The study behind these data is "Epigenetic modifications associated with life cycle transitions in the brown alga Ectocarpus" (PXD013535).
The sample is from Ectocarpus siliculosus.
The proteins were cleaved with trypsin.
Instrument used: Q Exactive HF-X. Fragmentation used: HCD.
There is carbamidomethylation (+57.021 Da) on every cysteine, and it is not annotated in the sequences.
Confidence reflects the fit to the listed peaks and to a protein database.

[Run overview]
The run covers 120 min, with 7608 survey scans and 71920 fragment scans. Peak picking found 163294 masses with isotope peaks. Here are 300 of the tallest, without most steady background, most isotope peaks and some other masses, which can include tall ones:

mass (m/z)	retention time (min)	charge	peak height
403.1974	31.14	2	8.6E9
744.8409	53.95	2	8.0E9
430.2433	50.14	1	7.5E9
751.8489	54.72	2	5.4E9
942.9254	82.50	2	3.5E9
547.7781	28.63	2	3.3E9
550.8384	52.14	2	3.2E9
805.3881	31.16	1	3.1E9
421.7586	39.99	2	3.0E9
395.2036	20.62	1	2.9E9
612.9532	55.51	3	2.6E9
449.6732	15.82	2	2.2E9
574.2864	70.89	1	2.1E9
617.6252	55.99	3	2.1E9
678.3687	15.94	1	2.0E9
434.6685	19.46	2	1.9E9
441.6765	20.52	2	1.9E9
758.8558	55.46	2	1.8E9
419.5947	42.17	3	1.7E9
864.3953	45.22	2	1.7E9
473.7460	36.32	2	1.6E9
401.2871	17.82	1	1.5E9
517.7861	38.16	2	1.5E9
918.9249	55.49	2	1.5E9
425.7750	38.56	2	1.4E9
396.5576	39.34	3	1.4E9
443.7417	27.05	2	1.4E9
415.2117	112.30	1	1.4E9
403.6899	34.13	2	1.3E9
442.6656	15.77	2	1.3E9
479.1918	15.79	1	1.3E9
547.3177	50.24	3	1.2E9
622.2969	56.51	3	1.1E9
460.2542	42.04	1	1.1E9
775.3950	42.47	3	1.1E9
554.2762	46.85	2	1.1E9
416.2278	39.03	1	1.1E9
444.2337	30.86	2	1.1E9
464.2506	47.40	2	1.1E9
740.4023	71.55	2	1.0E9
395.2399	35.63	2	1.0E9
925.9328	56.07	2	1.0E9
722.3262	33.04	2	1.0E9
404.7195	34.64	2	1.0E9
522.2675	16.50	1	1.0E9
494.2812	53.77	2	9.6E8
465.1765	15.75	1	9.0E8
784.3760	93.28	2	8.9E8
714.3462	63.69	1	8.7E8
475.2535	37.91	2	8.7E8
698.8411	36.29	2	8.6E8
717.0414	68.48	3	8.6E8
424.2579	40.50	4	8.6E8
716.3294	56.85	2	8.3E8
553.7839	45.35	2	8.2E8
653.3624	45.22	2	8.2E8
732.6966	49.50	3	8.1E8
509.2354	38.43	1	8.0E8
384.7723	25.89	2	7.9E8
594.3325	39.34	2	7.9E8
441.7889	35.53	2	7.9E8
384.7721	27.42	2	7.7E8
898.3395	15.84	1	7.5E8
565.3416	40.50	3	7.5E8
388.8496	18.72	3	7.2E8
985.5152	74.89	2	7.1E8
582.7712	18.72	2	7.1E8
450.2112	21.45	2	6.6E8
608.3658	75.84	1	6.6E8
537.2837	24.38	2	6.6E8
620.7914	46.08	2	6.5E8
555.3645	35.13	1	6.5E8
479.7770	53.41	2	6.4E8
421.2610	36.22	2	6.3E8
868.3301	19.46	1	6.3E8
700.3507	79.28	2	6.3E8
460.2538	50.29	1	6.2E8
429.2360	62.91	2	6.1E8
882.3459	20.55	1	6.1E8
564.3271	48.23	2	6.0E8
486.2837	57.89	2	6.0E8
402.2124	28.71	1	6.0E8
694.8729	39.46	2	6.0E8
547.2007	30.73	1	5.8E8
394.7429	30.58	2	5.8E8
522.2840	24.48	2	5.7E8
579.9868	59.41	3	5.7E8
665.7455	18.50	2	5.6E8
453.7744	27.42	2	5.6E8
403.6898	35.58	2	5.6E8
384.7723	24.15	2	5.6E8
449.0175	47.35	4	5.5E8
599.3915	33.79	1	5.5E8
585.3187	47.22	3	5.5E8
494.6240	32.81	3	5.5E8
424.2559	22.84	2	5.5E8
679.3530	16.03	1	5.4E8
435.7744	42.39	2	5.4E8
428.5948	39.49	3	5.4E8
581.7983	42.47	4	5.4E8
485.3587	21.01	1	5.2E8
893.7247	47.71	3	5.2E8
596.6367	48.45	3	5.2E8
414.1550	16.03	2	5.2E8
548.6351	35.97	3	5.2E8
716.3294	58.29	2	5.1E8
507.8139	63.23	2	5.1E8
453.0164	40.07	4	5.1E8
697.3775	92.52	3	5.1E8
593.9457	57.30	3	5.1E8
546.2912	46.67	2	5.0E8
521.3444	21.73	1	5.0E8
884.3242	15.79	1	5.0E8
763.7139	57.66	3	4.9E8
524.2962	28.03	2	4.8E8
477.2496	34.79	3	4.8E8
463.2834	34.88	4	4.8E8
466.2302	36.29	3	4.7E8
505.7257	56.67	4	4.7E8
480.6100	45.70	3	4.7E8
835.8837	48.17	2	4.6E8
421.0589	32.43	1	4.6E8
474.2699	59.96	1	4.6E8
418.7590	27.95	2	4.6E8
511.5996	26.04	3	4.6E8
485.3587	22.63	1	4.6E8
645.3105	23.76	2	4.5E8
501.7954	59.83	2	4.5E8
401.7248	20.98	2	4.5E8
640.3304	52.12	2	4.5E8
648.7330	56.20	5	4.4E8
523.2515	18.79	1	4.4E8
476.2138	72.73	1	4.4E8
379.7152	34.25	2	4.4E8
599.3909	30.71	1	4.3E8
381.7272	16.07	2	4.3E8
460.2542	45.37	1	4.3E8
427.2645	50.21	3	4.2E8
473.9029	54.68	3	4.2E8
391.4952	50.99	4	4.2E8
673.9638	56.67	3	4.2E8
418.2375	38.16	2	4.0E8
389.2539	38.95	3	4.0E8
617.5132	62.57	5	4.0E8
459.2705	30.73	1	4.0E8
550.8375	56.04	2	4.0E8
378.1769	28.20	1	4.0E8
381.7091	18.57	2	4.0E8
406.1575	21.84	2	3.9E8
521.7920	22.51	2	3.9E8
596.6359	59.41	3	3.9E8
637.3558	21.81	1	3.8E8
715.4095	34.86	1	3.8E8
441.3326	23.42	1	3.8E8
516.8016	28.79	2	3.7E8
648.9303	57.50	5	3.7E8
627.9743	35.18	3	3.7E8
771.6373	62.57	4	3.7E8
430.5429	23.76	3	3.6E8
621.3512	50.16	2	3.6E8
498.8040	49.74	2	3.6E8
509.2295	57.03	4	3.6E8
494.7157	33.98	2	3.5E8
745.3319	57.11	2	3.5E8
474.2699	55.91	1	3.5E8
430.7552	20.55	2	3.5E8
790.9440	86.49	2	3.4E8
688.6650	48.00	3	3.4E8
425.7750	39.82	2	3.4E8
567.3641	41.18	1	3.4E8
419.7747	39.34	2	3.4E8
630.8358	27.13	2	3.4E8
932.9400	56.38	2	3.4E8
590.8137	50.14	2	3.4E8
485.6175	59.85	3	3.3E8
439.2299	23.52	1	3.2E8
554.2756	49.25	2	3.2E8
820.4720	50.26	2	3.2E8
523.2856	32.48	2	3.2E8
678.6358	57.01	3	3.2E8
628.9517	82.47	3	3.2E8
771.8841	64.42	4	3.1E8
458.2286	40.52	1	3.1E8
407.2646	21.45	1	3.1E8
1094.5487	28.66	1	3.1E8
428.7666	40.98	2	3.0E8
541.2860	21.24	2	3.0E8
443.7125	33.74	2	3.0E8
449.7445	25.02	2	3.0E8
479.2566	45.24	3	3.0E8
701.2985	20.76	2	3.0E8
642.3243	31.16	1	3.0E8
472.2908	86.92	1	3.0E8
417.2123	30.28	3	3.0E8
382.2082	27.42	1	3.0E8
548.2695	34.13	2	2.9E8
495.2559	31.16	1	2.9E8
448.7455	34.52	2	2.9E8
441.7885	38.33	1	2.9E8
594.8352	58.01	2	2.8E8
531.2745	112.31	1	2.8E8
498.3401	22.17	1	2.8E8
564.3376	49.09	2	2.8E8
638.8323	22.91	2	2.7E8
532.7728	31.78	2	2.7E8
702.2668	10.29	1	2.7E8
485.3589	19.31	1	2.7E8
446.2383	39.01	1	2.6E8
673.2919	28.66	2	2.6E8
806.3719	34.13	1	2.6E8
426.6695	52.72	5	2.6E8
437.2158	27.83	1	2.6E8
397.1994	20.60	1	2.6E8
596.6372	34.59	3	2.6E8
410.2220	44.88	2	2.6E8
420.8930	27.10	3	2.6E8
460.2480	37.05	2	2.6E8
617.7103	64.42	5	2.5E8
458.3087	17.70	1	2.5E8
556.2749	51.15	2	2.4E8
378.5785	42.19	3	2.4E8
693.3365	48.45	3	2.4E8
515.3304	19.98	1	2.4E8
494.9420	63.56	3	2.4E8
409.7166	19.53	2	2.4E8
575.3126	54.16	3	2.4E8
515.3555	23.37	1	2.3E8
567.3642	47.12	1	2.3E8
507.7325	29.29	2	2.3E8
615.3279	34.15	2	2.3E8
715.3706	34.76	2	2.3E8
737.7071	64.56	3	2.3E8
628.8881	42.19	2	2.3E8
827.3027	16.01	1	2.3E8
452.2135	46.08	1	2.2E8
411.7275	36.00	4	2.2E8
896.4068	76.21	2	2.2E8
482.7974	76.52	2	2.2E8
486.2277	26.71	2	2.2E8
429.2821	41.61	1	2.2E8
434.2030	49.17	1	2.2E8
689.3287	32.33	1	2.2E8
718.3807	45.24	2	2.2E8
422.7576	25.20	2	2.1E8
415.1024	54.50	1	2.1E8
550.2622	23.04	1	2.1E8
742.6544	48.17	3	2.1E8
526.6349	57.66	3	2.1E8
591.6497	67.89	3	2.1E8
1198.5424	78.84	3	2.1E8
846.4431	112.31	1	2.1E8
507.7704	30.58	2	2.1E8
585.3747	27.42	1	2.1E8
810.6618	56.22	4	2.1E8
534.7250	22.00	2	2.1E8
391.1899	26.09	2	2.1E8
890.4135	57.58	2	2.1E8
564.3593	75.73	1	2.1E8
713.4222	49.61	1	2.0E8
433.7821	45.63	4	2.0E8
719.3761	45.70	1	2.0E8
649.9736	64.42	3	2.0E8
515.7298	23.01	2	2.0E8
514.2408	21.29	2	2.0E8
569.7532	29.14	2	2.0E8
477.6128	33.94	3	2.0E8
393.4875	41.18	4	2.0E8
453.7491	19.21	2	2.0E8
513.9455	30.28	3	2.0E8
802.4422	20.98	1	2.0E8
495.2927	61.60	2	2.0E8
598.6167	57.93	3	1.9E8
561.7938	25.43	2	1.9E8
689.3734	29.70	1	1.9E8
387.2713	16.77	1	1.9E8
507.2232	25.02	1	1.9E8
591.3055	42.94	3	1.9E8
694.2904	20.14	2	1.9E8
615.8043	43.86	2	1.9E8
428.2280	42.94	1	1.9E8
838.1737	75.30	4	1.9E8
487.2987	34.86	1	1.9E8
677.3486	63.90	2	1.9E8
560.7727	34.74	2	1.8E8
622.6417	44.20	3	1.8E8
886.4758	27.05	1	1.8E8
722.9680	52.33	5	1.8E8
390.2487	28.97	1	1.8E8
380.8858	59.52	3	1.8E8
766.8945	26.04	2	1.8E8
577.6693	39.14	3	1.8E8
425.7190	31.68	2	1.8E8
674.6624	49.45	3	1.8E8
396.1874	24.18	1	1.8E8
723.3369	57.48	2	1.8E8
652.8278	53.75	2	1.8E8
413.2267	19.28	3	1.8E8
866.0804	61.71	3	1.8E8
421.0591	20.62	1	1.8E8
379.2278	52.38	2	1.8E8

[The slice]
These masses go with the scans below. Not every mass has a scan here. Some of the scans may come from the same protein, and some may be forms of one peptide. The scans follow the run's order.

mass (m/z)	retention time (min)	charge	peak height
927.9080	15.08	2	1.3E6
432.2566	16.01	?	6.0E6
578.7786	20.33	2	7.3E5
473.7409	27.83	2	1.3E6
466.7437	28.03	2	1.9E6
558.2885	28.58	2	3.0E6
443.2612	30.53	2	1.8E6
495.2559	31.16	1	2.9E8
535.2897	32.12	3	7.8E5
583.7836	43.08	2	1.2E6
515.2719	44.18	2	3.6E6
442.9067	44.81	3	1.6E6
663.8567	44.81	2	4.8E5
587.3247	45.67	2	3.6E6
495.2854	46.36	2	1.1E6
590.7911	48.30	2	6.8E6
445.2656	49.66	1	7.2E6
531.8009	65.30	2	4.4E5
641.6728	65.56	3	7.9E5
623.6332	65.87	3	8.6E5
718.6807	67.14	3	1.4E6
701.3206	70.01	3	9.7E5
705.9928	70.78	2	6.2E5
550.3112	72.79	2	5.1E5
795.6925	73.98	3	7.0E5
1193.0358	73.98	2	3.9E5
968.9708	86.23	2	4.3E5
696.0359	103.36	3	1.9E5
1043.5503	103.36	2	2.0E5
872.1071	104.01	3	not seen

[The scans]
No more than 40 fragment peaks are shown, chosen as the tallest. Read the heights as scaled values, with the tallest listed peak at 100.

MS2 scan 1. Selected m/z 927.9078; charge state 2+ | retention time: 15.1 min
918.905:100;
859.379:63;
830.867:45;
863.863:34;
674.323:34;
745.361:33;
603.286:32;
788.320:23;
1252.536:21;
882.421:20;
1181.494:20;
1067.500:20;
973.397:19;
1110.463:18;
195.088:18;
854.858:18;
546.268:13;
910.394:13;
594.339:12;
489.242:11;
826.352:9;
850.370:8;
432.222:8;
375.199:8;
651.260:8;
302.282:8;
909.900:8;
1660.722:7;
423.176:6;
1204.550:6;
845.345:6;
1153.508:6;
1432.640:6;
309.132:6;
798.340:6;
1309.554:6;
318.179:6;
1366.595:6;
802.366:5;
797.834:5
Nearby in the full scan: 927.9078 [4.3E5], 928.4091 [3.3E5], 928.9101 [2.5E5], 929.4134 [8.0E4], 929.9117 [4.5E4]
Proposed sequence: unknown

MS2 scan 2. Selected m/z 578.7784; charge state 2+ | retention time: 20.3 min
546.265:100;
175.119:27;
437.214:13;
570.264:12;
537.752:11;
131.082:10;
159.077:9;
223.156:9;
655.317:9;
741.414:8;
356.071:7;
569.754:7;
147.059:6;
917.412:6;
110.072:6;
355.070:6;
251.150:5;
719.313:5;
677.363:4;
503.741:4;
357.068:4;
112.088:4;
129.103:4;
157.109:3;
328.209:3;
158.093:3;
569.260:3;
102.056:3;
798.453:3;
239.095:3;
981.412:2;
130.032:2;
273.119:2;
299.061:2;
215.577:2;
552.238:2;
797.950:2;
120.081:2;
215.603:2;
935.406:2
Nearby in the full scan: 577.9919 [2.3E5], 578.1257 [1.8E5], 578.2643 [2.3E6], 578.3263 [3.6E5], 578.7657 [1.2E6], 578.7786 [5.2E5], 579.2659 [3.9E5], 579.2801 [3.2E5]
Proposed sequence: RQQYENYR, probability 60%
Protein: ADP ribosyltransferase domain-containing protein (Esi_0125_0013, D7FIZ4), if the peptide is right
Identified fragments: 175.119 [y1]; 570.264 [parent-17(2+)]; 112.088 [imm R-17]; 157.109 [y1-18]; 158.093 [y1-17]; 102.056 [imm E]
Apparently also in the isolation window: RAQM[+15.9949]TDFDR (2+, m/z 578.26): 437.214 [y3]; 552.238 [y4]; 719.313 [b6]; 981.412 [b8]

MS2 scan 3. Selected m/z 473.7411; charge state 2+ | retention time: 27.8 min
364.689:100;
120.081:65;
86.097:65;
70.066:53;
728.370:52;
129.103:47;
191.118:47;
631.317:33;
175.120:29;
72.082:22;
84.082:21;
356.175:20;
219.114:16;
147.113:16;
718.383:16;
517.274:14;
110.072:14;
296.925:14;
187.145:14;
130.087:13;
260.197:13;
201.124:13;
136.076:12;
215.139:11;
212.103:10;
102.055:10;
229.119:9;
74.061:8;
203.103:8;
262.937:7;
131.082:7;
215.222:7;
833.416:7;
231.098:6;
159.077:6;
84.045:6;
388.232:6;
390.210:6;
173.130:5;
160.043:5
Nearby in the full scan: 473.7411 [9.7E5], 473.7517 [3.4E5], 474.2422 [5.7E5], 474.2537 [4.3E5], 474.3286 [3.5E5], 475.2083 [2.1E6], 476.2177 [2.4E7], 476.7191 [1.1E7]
Proposed sequence: FAPNENVR, probability 99%
Protein: Uncharacterized protein (Esi_0096_0014, D7G979)
Identified fragments: 364.689 [y6(2+)]; 120.081 [imm F]; 70.066 [imm P]; 728.370 [y6]; 191.118 [a2]; 631.317 [y5]; 175.120 [y1]; 72.082 [imm V]; 356.175 [y6-17(2+)]; 219.114 [b2]; 517.274 [y4]; 212.103 [int(PN)]; 102.055 [imm E]; 84.045 [imm E-18]; 388.232 [y3]

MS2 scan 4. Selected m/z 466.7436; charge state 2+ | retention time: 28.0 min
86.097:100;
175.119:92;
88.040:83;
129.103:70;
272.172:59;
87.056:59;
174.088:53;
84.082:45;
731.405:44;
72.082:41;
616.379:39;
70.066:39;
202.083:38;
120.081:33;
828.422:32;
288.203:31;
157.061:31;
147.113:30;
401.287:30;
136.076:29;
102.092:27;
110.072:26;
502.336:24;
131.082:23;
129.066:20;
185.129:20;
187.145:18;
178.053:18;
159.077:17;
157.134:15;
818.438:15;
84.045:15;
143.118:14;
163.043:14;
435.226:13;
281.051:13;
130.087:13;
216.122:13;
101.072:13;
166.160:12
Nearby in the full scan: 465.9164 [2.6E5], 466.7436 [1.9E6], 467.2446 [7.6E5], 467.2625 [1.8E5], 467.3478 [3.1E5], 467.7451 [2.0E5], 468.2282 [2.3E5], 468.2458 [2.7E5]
Proposed sequence: NSDNTLIR, probability 99%
Protein: Nad-dependent epimerase/dehydratase (Esi_0062_0044, D8LR35)
Identified fragments: 86.097 [imm L/I]; 175.119 [y1]; 88.040 [imm D]; 87.056 [a1]; 174.088 [a2]; 731.405 [y6]; 616.379 [y5]; 202.083 [b2]; 288.203 [y2]; 401.287 [y3]; 502.336 [y4]; 818.438 [y7]

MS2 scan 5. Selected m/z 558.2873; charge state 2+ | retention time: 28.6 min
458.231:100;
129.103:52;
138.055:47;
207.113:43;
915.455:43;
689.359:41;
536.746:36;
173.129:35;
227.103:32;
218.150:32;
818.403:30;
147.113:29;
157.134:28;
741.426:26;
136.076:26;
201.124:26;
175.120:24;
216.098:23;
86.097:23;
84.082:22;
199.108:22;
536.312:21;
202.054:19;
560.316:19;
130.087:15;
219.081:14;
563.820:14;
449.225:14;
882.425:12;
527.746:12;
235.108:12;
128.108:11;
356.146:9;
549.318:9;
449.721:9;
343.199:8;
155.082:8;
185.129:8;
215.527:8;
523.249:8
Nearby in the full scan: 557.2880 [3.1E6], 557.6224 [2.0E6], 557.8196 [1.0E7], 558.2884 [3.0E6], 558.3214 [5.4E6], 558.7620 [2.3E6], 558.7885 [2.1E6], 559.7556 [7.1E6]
Proposed sequence: VTPEEGTLNR, probability 99%
Protein: ADP ribosyltransferase domain-containing protein (Esi_0125_0013, D7FIZ4)
Identified fragments: 458.231 [y8(2+)]; 915.455 [y8]; 689.359 [y6]; 173.129 [a2]; 818.403 [y7]; 201.124 [b2]; 175.120 [y1]; 86.097 [imm L/I]; 560.316 [y5]; 449.225 [y8-18(2+)]; 356.146 [int(PEE)]; 449.721 [y8-17(2+)]

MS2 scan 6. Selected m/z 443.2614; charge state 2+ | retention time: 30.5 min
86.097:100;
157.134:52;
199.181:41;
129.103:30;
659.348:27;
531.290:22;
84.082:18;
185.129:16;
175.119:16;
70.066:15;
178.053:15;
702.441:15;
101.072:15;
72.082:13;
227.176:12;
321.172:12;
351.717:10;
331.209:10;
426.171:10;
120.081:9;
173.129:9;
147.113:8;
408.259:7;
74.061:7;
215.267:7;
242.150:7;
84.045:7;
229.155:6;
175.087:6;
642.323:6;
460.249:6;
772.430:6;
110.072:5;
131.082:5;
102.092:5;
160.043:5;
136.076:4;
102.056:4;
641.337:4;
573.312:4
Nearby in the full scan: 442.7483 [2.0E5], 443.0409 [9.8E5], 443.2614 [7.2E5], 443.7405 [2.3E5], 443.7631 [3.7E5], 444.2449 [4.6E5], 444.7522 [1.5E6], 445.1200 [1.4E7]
Proposed sequence: ILQAEGVR, probability 99%
Protein: Cellulose synthase (UDP-forming), family GT2 (Esi_0231_0020, D7FSC4)
Identified fragments: 86.097 [imm L/I]; 199.181 [a2]; 659.348 [y6]; 531.290 [y5]; 175.119 [y1]; 101.072 [imm Q]; 72.082 [imm V]; 227.176 [b2]; 321.172 [y6-18(2+)]; 331.209 [y3]; 408.259 [b4-18]; 242.150 [int(LQ)]; 84.045 [imm E-18]; 642.323 [y6-17]; 460.249 [y4]; 772.430 [y7]; 102.056 [imm E]; 641.337 [y6-18]

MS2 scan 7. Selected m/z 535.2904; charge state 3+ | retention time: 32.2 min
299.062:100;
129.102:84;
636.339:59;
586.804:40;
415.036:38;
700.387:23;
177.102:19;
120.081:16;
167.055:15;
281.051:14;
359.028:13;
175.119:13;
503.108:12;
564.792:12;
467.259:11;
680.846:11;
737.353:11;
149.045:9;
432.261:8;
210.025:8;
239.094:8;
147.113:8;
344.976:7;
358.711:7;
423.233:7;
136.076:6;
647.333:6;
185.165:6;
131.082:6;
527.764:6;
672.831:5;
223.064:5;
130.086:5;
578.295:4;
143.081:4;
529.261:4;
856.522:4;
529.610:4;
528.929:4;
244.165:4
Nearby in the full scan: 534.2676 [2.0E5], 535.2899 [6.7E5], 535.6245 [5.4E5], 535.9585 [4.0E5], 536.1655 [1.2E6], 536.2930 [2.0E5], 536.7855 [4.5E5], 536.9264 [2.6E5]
Proposed sequence: GFKVTPEEGTLNRR, probability 90%
Protein: ADP ribosyltransferase domain-containing protein (Esi_0125_0013, D7FIZ4)
Identified fragments: 636.339 [y11(2+)]; 586.804 [y10(2+)]; 700.387 [y12(2+)]; 177.102 [a2]; 120.081 [imm F]; 175.119 [y1]; 467.259 [y12(3+)]; 432.261 [b4]; 358.711 [y6(2+)]; 423.233 [y7(2+)]; 527.764 [y9-17(2+)]; 578.295 [y10-17(2+)]; 529.610 [parent-17(3+)]

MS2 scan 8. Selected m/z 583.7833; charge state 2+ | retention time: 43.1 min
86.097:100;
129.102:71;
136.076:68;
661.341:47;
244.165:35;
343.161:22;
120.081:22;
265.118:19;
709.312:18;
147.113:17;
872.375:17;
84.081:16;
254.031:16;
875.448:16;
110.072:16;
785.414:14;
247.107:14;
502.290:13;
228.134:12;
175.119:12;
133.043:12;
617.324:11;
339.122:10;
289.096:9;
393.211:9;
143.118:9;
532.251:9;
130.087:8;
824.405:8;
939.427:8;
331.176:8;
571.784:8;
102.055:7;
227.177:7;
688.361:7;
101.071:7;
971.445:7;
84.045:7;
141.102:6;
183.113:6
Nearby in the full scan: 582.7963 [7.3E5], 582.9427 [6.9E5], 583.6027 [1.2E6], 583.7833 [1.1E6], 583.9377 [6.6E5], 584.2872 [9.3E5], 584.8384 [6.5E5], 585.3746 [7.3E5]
Proposed sequence: LNDYPGFQGR, probability 90%
Protein: NADP-dependent oxidoreductase domain-containing protein (Esi_0036_0008, D8LL89)
Identified fragments: 86.097 [imm L/I]; 136.076 [imm Y]; 661.341 [y6]; 343.161 [b3]; 120.081 [imm F]; 228.134 [b2]; 175.119 [y1]; 824.405 [y7]; 939.427 [y8]; 331.176 [y6(2+)]; 101.071 [imm Q]; 84.045 [imm Q-17]

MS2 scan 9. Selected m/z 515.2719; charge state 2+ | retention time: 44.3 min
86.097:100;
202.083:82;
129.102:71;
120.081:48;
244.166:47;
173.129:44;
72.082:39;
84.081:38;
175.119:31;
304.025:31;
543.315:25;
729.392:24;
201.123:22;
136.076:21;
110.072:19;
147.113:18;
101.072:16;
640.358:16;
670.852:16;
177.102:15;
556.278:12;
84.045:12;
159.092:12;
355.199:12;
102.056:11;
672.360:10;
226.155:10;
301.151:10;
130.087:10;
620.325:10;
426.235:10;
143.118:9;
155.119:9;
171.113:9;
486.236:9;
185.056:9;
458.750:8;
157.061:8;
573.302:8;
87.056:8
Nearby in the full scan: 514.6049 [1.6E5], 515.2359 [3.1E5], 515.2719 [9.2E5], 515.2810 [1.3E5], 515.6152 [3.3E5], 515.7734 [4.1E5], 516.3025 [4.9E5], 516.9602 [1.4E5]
Proposed sequence: SNVWAVEPK, probability 99%
Protein: Uncharacterized protein (Esi_0096_0014, D7G979)
Identified fragments: 202.083 [b2]; 129.102 [y1-18]; 244.166 [y2]; 72.082 [imm V]; 84.081 [imm K-17]; 543.315 [y5]; 729.392 [y6]; 147.113 [y1]; 84.045 [imm E-18]; 159.092 [imm W]; 355.199 [y3-18]; 102.056 [imm E]; 226.155 [y2-18]; 301.151 [b3]; 130.087 [y1-17]; 486.236 [int(WAVE)]; 185.056 [b2-17]; 87.056 [imm N]

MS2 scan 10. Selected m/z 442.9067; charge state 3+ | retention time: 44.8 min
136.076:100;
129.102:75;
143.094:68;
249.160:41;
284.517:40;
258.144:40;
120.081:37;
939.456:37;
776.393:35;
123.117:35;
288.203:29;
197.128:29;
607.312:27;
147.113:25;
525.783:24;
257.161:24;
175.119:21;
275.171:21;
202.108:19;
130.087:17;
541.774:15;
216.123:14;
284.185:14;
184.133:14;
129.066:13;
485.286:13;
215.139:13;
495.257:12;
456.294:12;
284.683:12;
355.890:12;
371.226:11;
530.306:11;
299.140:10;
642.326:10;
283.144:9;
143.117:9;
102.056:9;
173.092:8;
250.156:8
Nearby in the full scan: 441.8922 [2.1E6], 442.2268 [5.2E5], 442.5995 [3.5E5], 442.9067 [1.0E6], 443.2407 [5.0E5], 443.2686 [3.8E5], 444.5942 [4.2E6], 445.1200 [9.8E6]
Proposed sequence: IYYIRDLDQK, probability 90%
Protein: 50S ribosomal protein L19, chloroplastic (Esi_0147_0074, D7FKS2)
Identified fragments: 136.076 [imm Y]; 129.102 [y1-18]; 249.160 [a2]; 258.144 [y2-17]; 607.312 [y9(2+)]; 147.113 [y1]; 525.783 [y8(2+)]; 257.161 [y2-18]; 275.171 [y2]; 130.087 [y1-17]

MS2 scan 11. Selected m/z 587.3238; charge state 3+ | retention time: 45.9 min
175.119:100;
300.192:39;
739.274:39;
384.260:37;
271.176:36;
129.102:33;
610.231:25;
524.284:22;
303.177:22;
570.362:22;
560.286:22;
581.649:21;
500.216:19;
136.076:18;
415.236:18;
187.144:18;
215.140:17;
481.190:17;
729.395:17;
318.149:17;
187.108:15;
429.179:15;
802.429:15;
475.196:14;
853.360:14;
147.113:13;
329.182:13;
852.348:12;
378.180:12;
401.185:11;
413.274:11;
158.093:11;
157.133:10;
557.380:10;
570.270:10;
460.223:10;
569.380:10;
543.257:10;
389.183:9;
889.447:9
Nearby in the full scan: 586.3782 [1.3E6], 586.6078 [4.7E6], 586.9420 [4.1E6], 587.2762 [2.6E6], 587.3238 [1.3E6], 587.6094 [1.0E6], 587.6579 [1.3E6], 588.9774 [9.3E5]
Proposed sequence: RASFLLNELRQEQR, probability 90%
Protein: 50S ribosomal protein L19, chloroplastic (Esi_0147_0074, D7FKS2)
Identified fragments: 175.119 [y1]; 303.177 [y2]; 581.649 [parent-17(3+)]; 415.236 [y6(2+)]; 729.395 [b12(2+)]; 802.429 [y13(2+)]; 158.093 [b3(2+)]; 543.257 [y4-17]

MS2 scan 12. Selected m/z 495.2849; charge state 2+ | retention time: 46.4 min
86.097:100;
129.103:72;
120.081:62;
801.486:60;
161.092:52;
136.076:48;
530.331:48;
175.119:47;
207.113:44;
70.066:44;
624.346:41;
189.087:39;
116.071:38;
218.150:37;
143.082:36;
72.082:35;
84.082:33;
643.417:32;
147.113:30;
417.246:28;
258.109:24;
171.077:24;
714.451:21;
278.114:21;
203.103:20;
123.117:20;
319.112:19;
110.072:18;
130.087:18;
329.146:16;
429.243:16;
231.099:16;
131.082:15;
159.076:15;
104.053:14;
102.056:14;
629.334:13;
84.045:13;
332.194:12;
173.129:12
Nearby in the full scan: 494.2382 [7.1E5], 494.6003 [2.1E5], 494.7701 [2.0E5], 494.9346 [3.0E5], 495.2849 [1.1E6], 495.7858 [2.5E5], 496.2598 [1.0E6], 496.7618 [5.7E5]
Proposed sequence: TSSAVATKPK, probability 90%
Protein: Hlip (Esi_0486_0003, D8LNJ2)
Identified fragments: 129.103 [y1-18]; 801.486 [y8]; 161.092 [a2]; 70.066 [imm P]; 189.087 [b2]; 72.082 [imm V]; 84.082 [imm K-17]; 643.417 [y6]; 147.113 [y1]; 258.109 [b3-18]; 171.077 [b2-18]; 714.451 [y7]; 130.087 [y1-17]; 329.146 [b4-18]

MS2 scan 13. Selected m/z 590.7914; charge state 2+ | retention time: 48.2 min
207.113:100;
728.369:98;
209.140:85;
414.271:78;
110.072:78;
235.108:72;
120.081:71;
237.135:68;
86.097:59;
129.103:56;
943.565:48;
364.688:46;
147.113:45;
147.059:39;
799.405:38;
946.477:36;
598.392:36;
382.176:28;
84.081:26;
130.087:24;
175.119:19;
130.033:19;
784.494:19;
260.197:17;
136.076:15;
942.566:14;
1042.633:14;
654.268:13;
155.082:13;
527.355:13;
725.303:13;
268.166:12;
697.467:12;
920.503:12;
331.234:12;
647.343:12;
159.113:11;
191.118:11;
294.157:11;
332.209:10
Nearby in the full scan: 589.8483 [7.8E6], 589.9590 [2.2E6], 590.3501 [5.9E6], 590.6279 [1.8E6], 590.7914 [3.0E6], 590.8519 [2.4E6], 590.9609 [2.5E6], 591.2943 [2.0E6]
Compared with scan 3, the neutral mass is about 234.10 Da heavier. Recurring here: scan 3's y1, y6 and y6(2+).
Proposed sequence: SFFAPNENVR, probability 90%
Protein: Uncharacterized protein (Esi_0096_0014, D7G979)
Identified fragments: 207.113 [a2]; 728.369 [y6]; 235.108 [b2]; 120.081 [imm F]; 364.688 [y6(2+)]; 799.405 [y7]; 946.477 [y8]; 382.176 [b3]; 175.119 [y1]

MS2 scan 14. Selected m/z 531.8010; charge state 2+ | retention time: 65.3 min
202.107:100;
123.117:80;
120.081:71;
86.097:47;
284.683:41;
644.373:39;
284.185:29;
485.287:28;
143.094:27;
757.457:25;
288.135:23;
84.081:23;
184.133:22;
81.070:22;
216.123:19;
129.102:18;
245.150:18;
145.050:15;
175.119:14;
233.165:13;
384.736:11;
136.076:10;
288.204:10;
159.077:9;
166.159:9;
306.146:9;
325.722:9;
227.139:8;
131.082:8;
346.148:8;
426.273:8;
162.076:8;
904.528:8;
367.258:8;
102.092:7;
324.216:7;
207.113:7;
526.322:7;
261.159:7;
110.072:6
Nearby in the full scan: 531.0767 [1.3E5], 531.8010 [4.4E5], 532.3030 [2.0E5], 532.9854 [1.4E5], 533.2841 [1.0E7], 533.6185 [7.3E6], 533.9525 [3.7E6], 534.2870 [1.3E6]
Proposed sequence: ASFLLNELR, probability 99%
Protein: 50S ribosomal protein L19, chloroplastic (Esi_0147_0074, D7FKS2)
Identified fragments: 120.081 [imm F]; 86.097 [imm L/I]; 644.373 [y5]; 757.457 [y6]; 288.135 [b3-18]; 175.119 [y1]; 288.204 [y2]; 159.077 [b2]; 306.146 [b3]; 131.082 [a2]; 904.528 [y7]

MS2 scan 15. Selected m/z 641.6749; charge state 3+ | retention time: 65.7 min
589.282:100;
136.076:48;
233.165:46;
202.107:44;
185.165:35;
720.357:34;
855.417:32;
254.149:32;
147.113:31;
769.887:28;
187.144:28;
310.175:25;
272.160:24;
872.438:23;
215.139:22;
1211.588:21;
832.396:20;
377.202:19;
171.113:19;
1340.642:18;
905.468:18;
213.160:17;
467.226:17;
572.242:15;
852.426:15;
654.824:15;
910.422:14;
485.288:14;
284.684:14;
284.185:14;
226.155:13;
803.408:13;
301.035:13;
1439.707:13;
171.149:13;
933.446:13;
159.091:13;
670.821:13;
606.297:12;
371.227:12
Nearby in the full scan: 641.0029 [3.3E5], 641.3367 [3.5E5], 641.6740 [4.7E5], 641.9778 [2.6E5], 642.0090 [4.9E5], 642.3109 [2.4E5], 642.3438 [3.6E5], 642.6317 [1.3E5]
Proposed sequence: IGTLVVETEEDKWIYK, probability 99%
Protein: ADP ribosyltransferase domain-containing protein (Esi_0125_0013, D7FIZ4)
Identified fragments: 136.076 [imm Y]; 720.357 [y11(2+)]; 254.149 [b3-18]; 147.113 [y1]; 769.887 [y12(2+)]; 310.175 [y2]; 272.160 [b3]; 1211.588 [y9]; 171.113 [b2]; 1340.642 [y10]; 905.468 [y15(2+)]; 1439.707 [y11]; 159.091 [imm W]; 670.821 [y10(2+)]; 606.297 [y9(2+)]; 371.227 [int(GTLV)]

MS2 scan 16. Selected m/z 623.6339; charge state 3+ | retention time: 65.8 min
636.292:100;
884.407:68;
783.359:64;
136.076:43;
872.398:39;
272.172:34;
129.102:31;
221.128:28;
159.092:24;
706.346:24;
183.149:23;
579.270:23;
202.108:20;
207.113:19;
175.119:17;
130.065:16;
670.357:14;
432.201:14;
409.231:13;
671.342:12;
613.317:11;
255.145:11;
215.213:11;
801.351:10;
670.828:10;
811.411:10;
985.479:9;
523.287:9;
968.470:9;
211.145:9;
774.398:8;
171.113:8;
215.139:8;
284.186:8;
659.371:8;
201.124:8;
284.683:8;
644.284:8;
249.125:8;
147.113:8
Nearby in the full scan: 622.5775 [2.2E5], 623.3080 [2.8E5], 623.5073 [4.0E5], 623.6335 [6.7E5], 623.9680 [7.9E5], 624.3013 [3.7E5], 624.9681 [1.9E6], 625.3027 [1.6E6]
Proposed sequence: LDKEAEDAITFGFCPR, probability 99%
Protein: Hlip (Esi_0486_0003, D8LNJ2)
Identified fragments: 636.292 [y5]; 884.407 [y7]; 783.359 [y6]; 872.398 [b8]; 272.172 [y2]; 221.128 [int(TF-28)]; 579.270 [y4]; 175.119 [y1]; 432.201 [y3]; 255.145 [y2-17]; 985.479 [b9]; 215.139 [int(IT)]; 201.124 [a2]; 249.125 [int(TF)]

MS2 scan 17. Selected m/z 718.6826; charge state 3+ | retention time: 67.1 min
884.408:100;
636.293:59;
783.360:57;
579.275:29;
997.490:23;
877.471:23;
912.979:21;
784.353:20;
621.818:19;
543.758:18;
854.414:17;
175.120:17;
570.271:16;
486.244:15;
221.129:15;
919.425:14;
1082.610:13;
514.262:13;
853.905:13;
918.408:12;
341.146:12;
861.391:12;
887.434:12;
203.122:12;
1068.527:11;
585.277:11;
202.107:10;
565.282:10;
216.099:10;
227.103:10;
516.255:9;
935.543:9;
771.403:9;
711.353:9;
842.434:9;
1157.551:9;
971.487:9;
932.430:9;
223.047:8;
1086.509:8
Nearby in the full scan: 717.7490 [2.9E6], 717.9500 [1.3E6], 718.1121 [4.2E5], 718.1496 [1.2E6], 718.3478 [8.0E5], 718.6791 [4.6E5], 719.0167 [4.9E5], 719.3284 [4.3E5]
Compared with scan 16, this peptide measures about 285.15 Da heavier. Recurring here: that scan's y1, y4, y5, y6 and y7. Moved by the same mass: scan 16's b8 to 1157.551 (b10 here).
Proposed sequence: ERLDKEAEDAITFGFCPR, probability 99%
Protein: Hlip (Esi_0486_0003, D8LNJ2)
Identified fragments: 884.408 [y7]; 636.293 [y5]; 783.360 [y6]; 579.275 [y4]; 997.490 [y8]; 543.758 [b9(2+)]; 175.120 [y1]; 570.271 [b10-18(2+)]; 486.244 [b8(2+)]; 514.262 [b4]; 1068.527 [y9]; 771.403 [b6]; 842.434 [b7]; 1157.551 [b10]; 971.487 [b8]; 1086.509 [b9]

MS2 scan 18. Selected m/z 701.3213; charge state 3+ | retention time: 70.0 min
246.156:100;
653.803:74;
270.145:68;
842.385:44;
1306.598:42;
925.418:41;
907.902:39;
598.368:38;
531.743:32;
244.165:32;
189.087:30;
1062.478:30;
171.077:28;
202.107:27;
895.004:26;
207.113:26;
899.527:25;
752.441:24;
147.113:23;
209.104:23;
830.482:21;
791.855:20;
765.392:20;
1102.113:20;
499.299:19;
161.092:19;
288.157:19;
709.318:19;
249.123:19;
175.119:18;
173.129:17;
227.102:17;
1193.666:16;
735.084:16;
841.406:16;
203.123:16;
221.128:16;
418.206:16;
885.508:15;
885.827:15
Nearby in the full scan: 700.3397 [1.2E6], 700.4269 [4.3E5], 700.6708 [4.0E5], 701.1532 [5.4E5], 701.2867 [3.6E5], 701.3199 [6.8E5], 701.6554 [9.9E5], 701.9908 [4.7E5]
Proposed sequence: STVMTFEPFHCTFVGDAR, probability 99%
Protein: ADP ribosyltransferase domain-containing protein (Esi_0125_0013, D7FIZ4)
Identified fragments: 246.156 [y2]; 653.803 [y11(2+)]; 270.145 [b3-18]; 842.385 [y14(2+)]; 1306.598 [y11]; 925.418 [y8]; 907.902 [y15(2+)]; 531.743 [y9(2+)]; 189.087 [b2]; 1062.478 [y9]; 171.077 [b2-18]; 791.855 [y13(2+)]; 765.392 [y7]; 161.092 [a2]; 288.157 [b3]; 709.318 [y12-18(2+)]; 249.123 [int(TF)]; 175.119 [y1]; 227.102 [int(EP)]; 221.128 [int(TF-28)]; 418.206 [y4]

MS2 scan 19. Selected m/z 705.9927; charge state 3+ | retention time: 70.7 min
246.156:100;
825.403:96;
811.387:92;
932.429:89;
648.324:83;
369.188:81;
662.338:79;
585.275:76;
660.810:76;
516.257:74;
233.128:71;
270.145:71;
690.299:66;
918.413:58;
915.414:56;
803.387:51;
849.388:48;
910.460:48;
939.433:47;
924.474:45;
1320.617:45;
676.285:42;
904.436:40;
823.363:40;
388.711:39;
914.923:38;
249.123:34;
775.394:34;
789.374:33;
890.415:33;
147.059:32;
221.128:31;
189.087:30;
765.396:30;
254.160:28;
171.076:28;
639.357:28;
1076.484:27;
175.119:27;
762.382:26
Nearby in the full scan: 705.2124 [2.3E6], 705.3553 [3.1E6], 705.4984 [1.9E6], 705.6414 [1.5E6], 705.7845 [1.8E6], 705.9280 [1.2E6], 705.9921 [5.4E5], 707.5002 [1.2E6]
Against scan 18, this peptide measures about 14.01 Da heavier. Shared peaks include that scan's b2, y1 and y2. Moved by the same mass, divided by the ion's charge: scan 18's y8 to 939.433, y9 to 1076.484, y11 to 1320.617, y11(2+) to 660.810, y14(2+) to 849.388.
Proposed sequence: STVMTFEPFHCTFVGD[+14.0157]AR, probability 85%; else STVMTFEPFHCTFVGDAR[+14.0157], probability 5%
Protein: ADP ribosyltransferase domain-containing protein (Esi_0125_0013, D7FIZ4)
Identified fragments under the best match: 246.156 [y2]; 660.810 [y11(2+)]; 270.145 [b3-18]; 849.388 [y14(2+)]; 939.433 [y8]; 1320.617 [y11]; 189.087 [b2]; 171.076 [b2-18]; 1076.484 [y9]; 175.119 [y1]; 762.382 [y7-17]

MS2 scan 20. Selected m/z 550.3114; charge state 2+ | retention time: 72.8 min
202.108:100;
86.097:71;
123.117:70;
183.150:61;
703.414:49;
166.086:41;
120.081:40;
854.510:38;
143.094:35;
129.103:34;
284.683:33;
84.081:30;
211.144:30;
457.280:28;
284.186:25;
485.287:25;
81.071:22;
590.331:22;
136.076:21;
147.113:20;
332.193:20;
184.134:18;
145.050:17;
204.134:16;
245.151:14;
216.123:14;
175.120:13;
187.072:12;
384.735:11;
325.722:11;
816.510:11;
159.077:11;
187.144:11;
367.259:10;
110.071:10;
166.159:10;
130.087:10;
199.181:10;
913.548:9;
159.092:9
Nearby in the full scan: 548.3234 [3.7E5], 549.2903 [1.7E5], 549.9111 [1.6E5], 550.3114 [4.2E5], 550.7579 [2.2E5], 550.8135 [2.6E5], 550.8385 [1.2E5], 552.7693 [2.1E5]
Proposed sequence: ADPIIGSWLK, probability 99%
Protein: NADP-dependent oxidoreductase domain-containing protein (Esi_0036_0008, D8LL89)
Identified fragments: 86.097 [imm L/I]; 703.414 [y6]; 129.103 [y1-18]; 84.081 [imm K-17]; 457.280 [y8(2+)]; 590.331 [y5]; 147.113 [y1]; 187.072 [b2]; 159.077 [a2]; 130.087 [y1-17]; 913.548 [y8]; 159.092 [imm W]

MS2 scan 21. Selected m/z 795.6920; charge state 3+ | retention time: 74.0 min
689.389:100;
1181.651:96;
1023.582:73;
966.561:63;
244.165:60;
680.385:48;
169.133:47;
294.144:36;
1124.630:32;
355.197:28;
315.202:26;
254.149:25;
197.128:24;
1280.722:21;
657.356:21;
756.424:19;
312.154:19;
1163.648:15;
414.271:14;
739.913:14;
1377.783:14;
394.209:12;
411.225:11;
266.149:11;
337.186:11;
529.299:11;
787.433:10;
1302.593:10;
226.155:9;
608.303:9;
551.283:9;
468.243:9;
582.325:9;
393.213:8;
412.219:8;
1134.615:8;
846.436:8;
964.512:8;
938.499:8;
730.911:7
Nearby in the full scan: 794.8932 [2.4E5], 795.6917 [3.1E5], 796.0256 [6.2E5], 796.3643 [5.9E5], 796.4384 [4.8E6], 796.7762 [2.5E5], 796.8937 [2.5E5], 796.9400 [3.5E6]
Proposed sequence: SSYFDNINAAPEEAVDQSWNK, probability 60%
Protein: ADP ribosyltransferase domain-containing protein (Esi_0125_0013, D7FIZ4), if the peptide is right
Identified fragments: 1302.593 [y11]

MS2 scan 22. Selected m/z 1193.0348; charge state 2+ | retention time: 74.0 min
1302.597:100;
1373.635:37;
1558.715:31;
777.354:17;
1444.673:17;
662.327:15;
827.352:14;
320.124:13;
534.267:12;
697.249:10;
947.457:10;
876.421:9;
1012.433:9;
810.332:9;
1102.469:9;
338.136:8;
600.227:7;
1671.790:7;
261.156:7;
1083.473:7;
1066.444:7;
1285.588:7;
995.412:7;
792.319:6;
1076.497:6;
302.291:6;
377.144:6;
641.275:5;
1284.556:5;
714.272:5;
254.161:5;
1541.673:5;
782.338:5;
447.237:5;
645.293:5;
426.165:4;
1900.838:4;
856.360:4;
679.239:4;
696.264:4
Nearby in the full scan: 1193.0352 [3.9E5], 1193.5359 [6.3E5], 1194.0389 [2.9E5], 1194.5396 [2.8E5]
Proposed sequence: SSYFDNINAAPEEAVDQSWNK, probability 99%
Protein: ADP ribosyltransferase domain-containing protein (Esi_0125_0013, D7FIZ4)
Identified fragments: 1302.597 [y11]; 1373.635 [y12]; 1558.715 [y14]; 777.354 [y6]; 1444.673 [y13]; 662.327 [y5]; 827.352 [b7]; 320.124 [b3-18]; 534.267 [y4]; 697.249 [b6-17]; 947.457 [y8]; 876.421 [y7]; 1012.433 [b9]; 810.332 [b7-17]; 338.136 [b3]; 600.227 [b5]; 1671.790 [y15]; 261.156 [y2]; 1083.473 [b10]; 1066.444 [b10-17]; 995.412 [b9-17]; 1076.497 [y9]; 377.144 [int(FDN)]; 641.275 [int(PEEAVD)]; 714.272 [b6]; 1541.673 [y14-17]; 447.237 [y3]; 645.293 [y5-17]; 426.165 [int(YFD)]; 696.264 [b6-18]

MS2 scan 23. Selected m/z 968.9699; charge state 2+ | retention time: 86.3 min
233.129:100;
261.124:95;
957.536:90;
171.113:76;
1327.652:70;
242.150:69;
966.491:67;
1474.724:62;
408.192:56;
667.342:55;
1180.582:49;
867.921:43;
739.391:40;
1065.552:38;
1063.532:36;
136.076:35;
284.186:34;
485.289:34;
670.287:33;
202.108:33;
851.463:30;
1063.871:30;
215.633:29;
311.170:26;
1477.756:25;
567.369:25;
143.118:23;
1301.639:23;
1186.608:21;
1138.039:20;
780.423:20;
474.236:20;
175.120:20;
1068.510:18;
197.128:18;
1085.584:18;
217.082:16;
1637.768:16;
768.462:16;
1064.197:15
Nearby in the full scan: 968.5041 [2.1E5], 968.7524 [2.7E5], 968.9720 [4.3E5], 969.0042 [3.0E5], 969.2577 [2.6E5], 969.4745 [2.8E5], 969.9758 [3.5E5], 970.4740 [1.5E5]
Proposed sequence: TTPYFFDVDAITQQYK, probability 99%
Protein: Cellulose synthase (UDP-forming), family GT2 (Esi_0231_0020, D7FSC4)
Identified fragments: 1327.652 [y11]; 966.491 [y8]; 1474.724 [y12]; 408.192 [int(PYF)]; 667.342 [y5]; 1180.582 [y10]; 867.921 [y14(2+)]; 1065.552 [y9]; 136.076 [imm Y]; 670.287 [int(PYFFD)]; 851.463 [y7]; 780.423 [y6]; 1637.768 [y13]

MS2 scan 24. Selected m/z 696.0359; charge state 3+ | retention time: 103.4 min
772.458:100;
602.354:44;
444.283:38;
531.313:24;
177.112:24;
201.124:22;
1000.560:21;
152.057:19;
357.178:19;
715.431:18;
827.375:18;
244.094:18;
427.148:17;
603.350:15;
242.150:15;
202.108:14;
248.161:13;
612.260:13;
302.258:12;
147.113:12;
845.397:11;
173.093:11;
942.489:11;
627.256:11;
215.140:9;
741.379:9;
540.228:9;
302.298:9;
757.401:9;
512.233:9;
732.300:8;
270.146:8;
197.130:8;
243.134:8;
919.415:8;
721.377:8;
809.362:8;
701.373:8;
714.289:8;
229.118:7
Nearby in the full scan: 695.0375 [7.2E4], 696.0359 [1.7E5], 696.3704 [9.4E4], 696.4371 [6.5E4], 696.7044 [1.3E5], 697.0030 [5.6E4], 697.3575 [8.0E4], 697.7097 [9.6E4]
Proposed sequence: EAEDLSSILQDIGIASPVTK, probability 99%
Protein: Vacuolar protein-sorting-associated protein 36 (Esi_0306_0005, D7FWH2)
Identified fragments: 772.458 [y8]; 602.354 [y6]; 444.283 [y4]; 531.313 [y5]; 201.124 [int(LS)]; 1000.560 [y10]; 357.178 [int(LQD)]; 715.431 [y7]; 827.375 [b8-18]; 244.094 [int(QD)]; 427.148 [b4-18]; 242.150 [int(LQ)]; 248.161 [y2]; 147.113 [y1]; 845.397 [b8]; 173.093 [a2]; 627.256 [b6-18]; 540.228 [b5-18]; 732.300 [b7]; 197.130 [int(PV)]; 714.289 [b7-18]; 229.118 [int(DL)]

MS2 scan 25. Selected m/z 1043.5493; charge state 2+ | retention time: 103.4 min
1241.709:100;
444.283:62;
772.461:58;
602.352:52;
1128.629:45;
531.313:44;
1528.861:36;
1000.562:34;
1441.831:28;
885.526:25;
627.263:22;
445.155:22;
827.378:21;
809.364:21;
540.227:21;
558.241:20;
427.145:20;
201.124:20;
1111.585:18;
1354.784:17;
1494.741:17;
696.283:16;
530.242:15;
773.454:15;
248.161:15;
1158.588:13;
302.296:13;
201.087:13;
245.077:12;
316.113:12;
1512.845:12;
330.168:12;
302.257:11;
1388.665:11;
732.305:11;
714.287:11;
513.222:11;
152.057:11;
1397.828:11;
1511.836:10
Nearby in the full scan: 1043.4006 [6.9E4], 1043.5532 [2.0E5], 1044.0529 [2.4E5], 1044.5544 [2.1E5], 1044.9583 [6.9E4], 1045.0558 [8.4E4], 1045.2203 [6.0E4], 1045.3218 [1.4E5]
The same neutral mass as scan 24, at another charge and at about the same time. Recurring here: that scan's b7, y2, y4, y5, y6, y8 and y10.
Proposed sequence: EAEDLSSILQDIGIASPVTK, probability 99%
Protein: Vacuolar protein-sorting-associated protein 36 (Esi_0306_0005, D7FWH2)
Identified fragments: 1241.709 [y12]; 444.283 [y4]; 772.461 [y8]; 602.352 [y6]; 1128.629 [y11]; 531.313 [y5]; 1528.861 [y15]; 1000.562 [y10]; 1441.831 [y14]; 627.263 [b6-18]; 445.155 [b4]; 827.378 [b8-18]; 540.227 [b5-18]; 558.241 [b5]; 427.145 [b4-18]; 201.124 [int(LS)]; 1111.585 [y11-17]; 1354.784 [y13]; 530.242 [a5]; 248.161 [y2]; 201.087 [b2]; 245.077 [int(ED)]; 316.113 [int(AED)]; 1512.845 [y15-17 iso1]; 732.305 [b7]; 714.287 [b7-18]; 1511.836 [y15-17]

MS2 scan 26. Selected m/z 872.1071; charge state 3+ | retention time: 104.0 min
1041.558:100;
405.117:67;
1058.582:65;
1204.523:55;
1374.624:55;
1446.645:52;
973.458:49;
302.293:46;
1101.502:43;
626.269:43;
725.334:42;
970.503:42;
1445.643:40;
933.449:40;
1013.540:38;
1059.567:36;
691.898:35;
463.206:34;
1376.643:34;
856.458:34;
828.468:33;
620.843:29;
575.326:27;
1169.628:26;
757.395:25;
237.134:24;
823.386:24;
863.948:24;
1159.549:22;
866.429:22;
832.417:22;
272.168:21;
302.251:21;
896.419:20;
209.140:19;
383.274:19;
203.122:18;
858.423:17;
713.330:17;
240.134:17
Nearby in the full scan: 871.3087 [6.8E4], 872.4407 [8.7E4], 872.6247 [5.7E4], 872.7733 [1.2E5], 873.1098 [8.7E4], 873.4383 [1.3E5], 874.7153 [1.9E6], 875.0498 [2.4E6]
Proposed sequence: unassigned

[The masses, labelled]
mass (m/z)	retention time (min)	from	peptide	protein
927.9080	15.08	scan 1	unlabelled	-
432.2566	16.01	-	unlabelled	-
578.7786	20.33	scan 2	RQQYENYR (uncertain)	ADP ribosyltransferase domain-containing protein (D7FIZ4), if the peptide is right
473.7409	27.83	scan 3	FAPNENVR	Uncharacterized protein (D7G979)
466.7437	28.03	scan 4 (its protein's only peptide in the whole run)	NSDNTLIR	Nad-dependent epimerase/dehydratase (D8LR35) (rests on one peptide)
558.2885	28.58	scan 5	VTPEEGTLNR	ADP ribosyltransferase domain-containing protein (D7FIZ4)
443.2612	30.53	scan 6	ILQAEGVR	Cellulose synthase (UDP-forming), family GT2 (D7FSC4)
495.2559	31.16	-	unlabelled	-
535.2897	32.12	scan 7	GFKVTPEEGTLNRR	ADP ribosyltransferase domain-containing protein (D7FIZ4)
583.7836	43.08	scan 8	LNDYPGFQGR	NADP-dependent oxidoreductase domain-containing protein (D8LL89)
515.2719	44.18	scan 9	SNVWAVEPK	Uncharacterized protein (D7G979)
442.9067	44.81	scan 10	IYYIRDLDQK	50S ribosomal protein L19, chloroplastic (D7FKS2)
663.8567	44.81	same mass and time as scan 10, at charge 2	IYYIRDLDQK	50S ribosomal protein L19, chloroplastic (D7FKS2)
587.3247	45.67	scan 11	RASFLLNELRQEQR	50S ribosomal protein L19, chloroplastic (D7FKS2)
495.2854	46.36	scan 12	TSSAVATKPK	Hlip (D8LNJ2)
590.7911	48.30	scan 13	SFFAPNENVR	Uncharacterized protein (D7G979)
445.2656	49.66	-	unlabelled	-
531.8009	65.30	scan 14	ASFLLNELR	50S ribosomal protein L19, chloroplastic (D7FKS2)
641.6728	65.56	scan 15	IGTLVVETEEDKWIYK	ADP ribosyltransferase domain-containing protein (D7FIZ4)
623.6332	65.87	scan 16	LDKEAEDAITFGFCPR	Hlip (D8LNJ2)
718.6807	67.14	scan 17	ERLDKEAEDAITFGFCPR	Hlip (D8LNJ2)
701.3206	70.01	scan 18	STVMTFEPFHCTFVGDAR	ADP ribosyltransferase domain-containing protein (D7FIZ4)
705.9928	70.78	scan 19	STVMTFEPFHCTFVGD[+14.0157]AR (site uncertain)	ADP ribosyltransferase domain-containing protein (D7FIZ4)
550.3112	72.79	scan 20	ADPIIGSWLK	NADP-dependent oxidoreductase domain-containing protein (D8LL89)
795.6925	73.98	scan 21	SSYFDNINAAPEEAVDQSWNK (uncertain)	ADP ribosyltransferase domain-containing protein (D7FIZ4), if the peptide is right
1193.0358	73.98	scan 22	SSYFDNINAAPEEAVDQSWNK	ADP ribosyltransferase domain-containing protein (D7FIZ4)
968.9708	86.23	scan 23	TTPYFFDVDAITQQYK	Cellulose synthase (UDP-forming), family GT2 (D7FSC4)
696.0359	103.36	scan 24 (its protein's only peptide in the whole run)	EAEDLSSILQDIGIASPVTK	Vacuolar protein-sorting-associated protein 36 (D7FWH2) (rests on one peptide)
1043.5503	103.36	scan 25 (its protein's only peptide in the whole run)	EAEDLSSILQDIGIASPVTK	Vacuolar protein-sorting-associated protein 36 (D7FWH2) (rests on one peptide)
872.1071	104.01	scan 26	unlabelled	-

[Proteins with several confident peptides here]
- Scans 3, 9 and 13: 3 peptides of Uncharacterized protein (Esi_0096_0014, D7G979). These scans cover residues 96-105 and 116-124 of its 167 residues.
- Scans 5, 7, 15, 18, 19 and 22: 5 peptides of ADP ribosyltransferase domain-containing protein (Esi_0125_0013, D7FIZ4). These scans cover residues 238-258, 306-337 and 358-373 of its 379 residues. Scans 2 and 21 may belong here too.
- Scans 6 and 23: 2 peptides of Cellulose synthase (UDP-forming), family GT2 (Esi_0231_0020, D7FSC4). These scans cover residues 250-257 and 428-443 of its 807 residues.
- Scans 8 and 20: 2 peptides of NADP-dependent oxidoreductase domain-containing protein (Esi_0036_0008, D8LL89). These scans cover residues 55-64 and 256-265 of its 388 residues.
- Scans 10, 11 and 14: 3 peptides of 50S ribosomal protein L19, chloroplastic (Esi_0147_0074, D7FKS2). These scans cover residues 91-104 and 200-209 of its 221 residues.
- Scans 12, 16 and 17: 3 peptides of Hlip (Esi_0486_0003, D8LNJ2). These scans cover residues 83-92 and 172-189 of its 239 residues.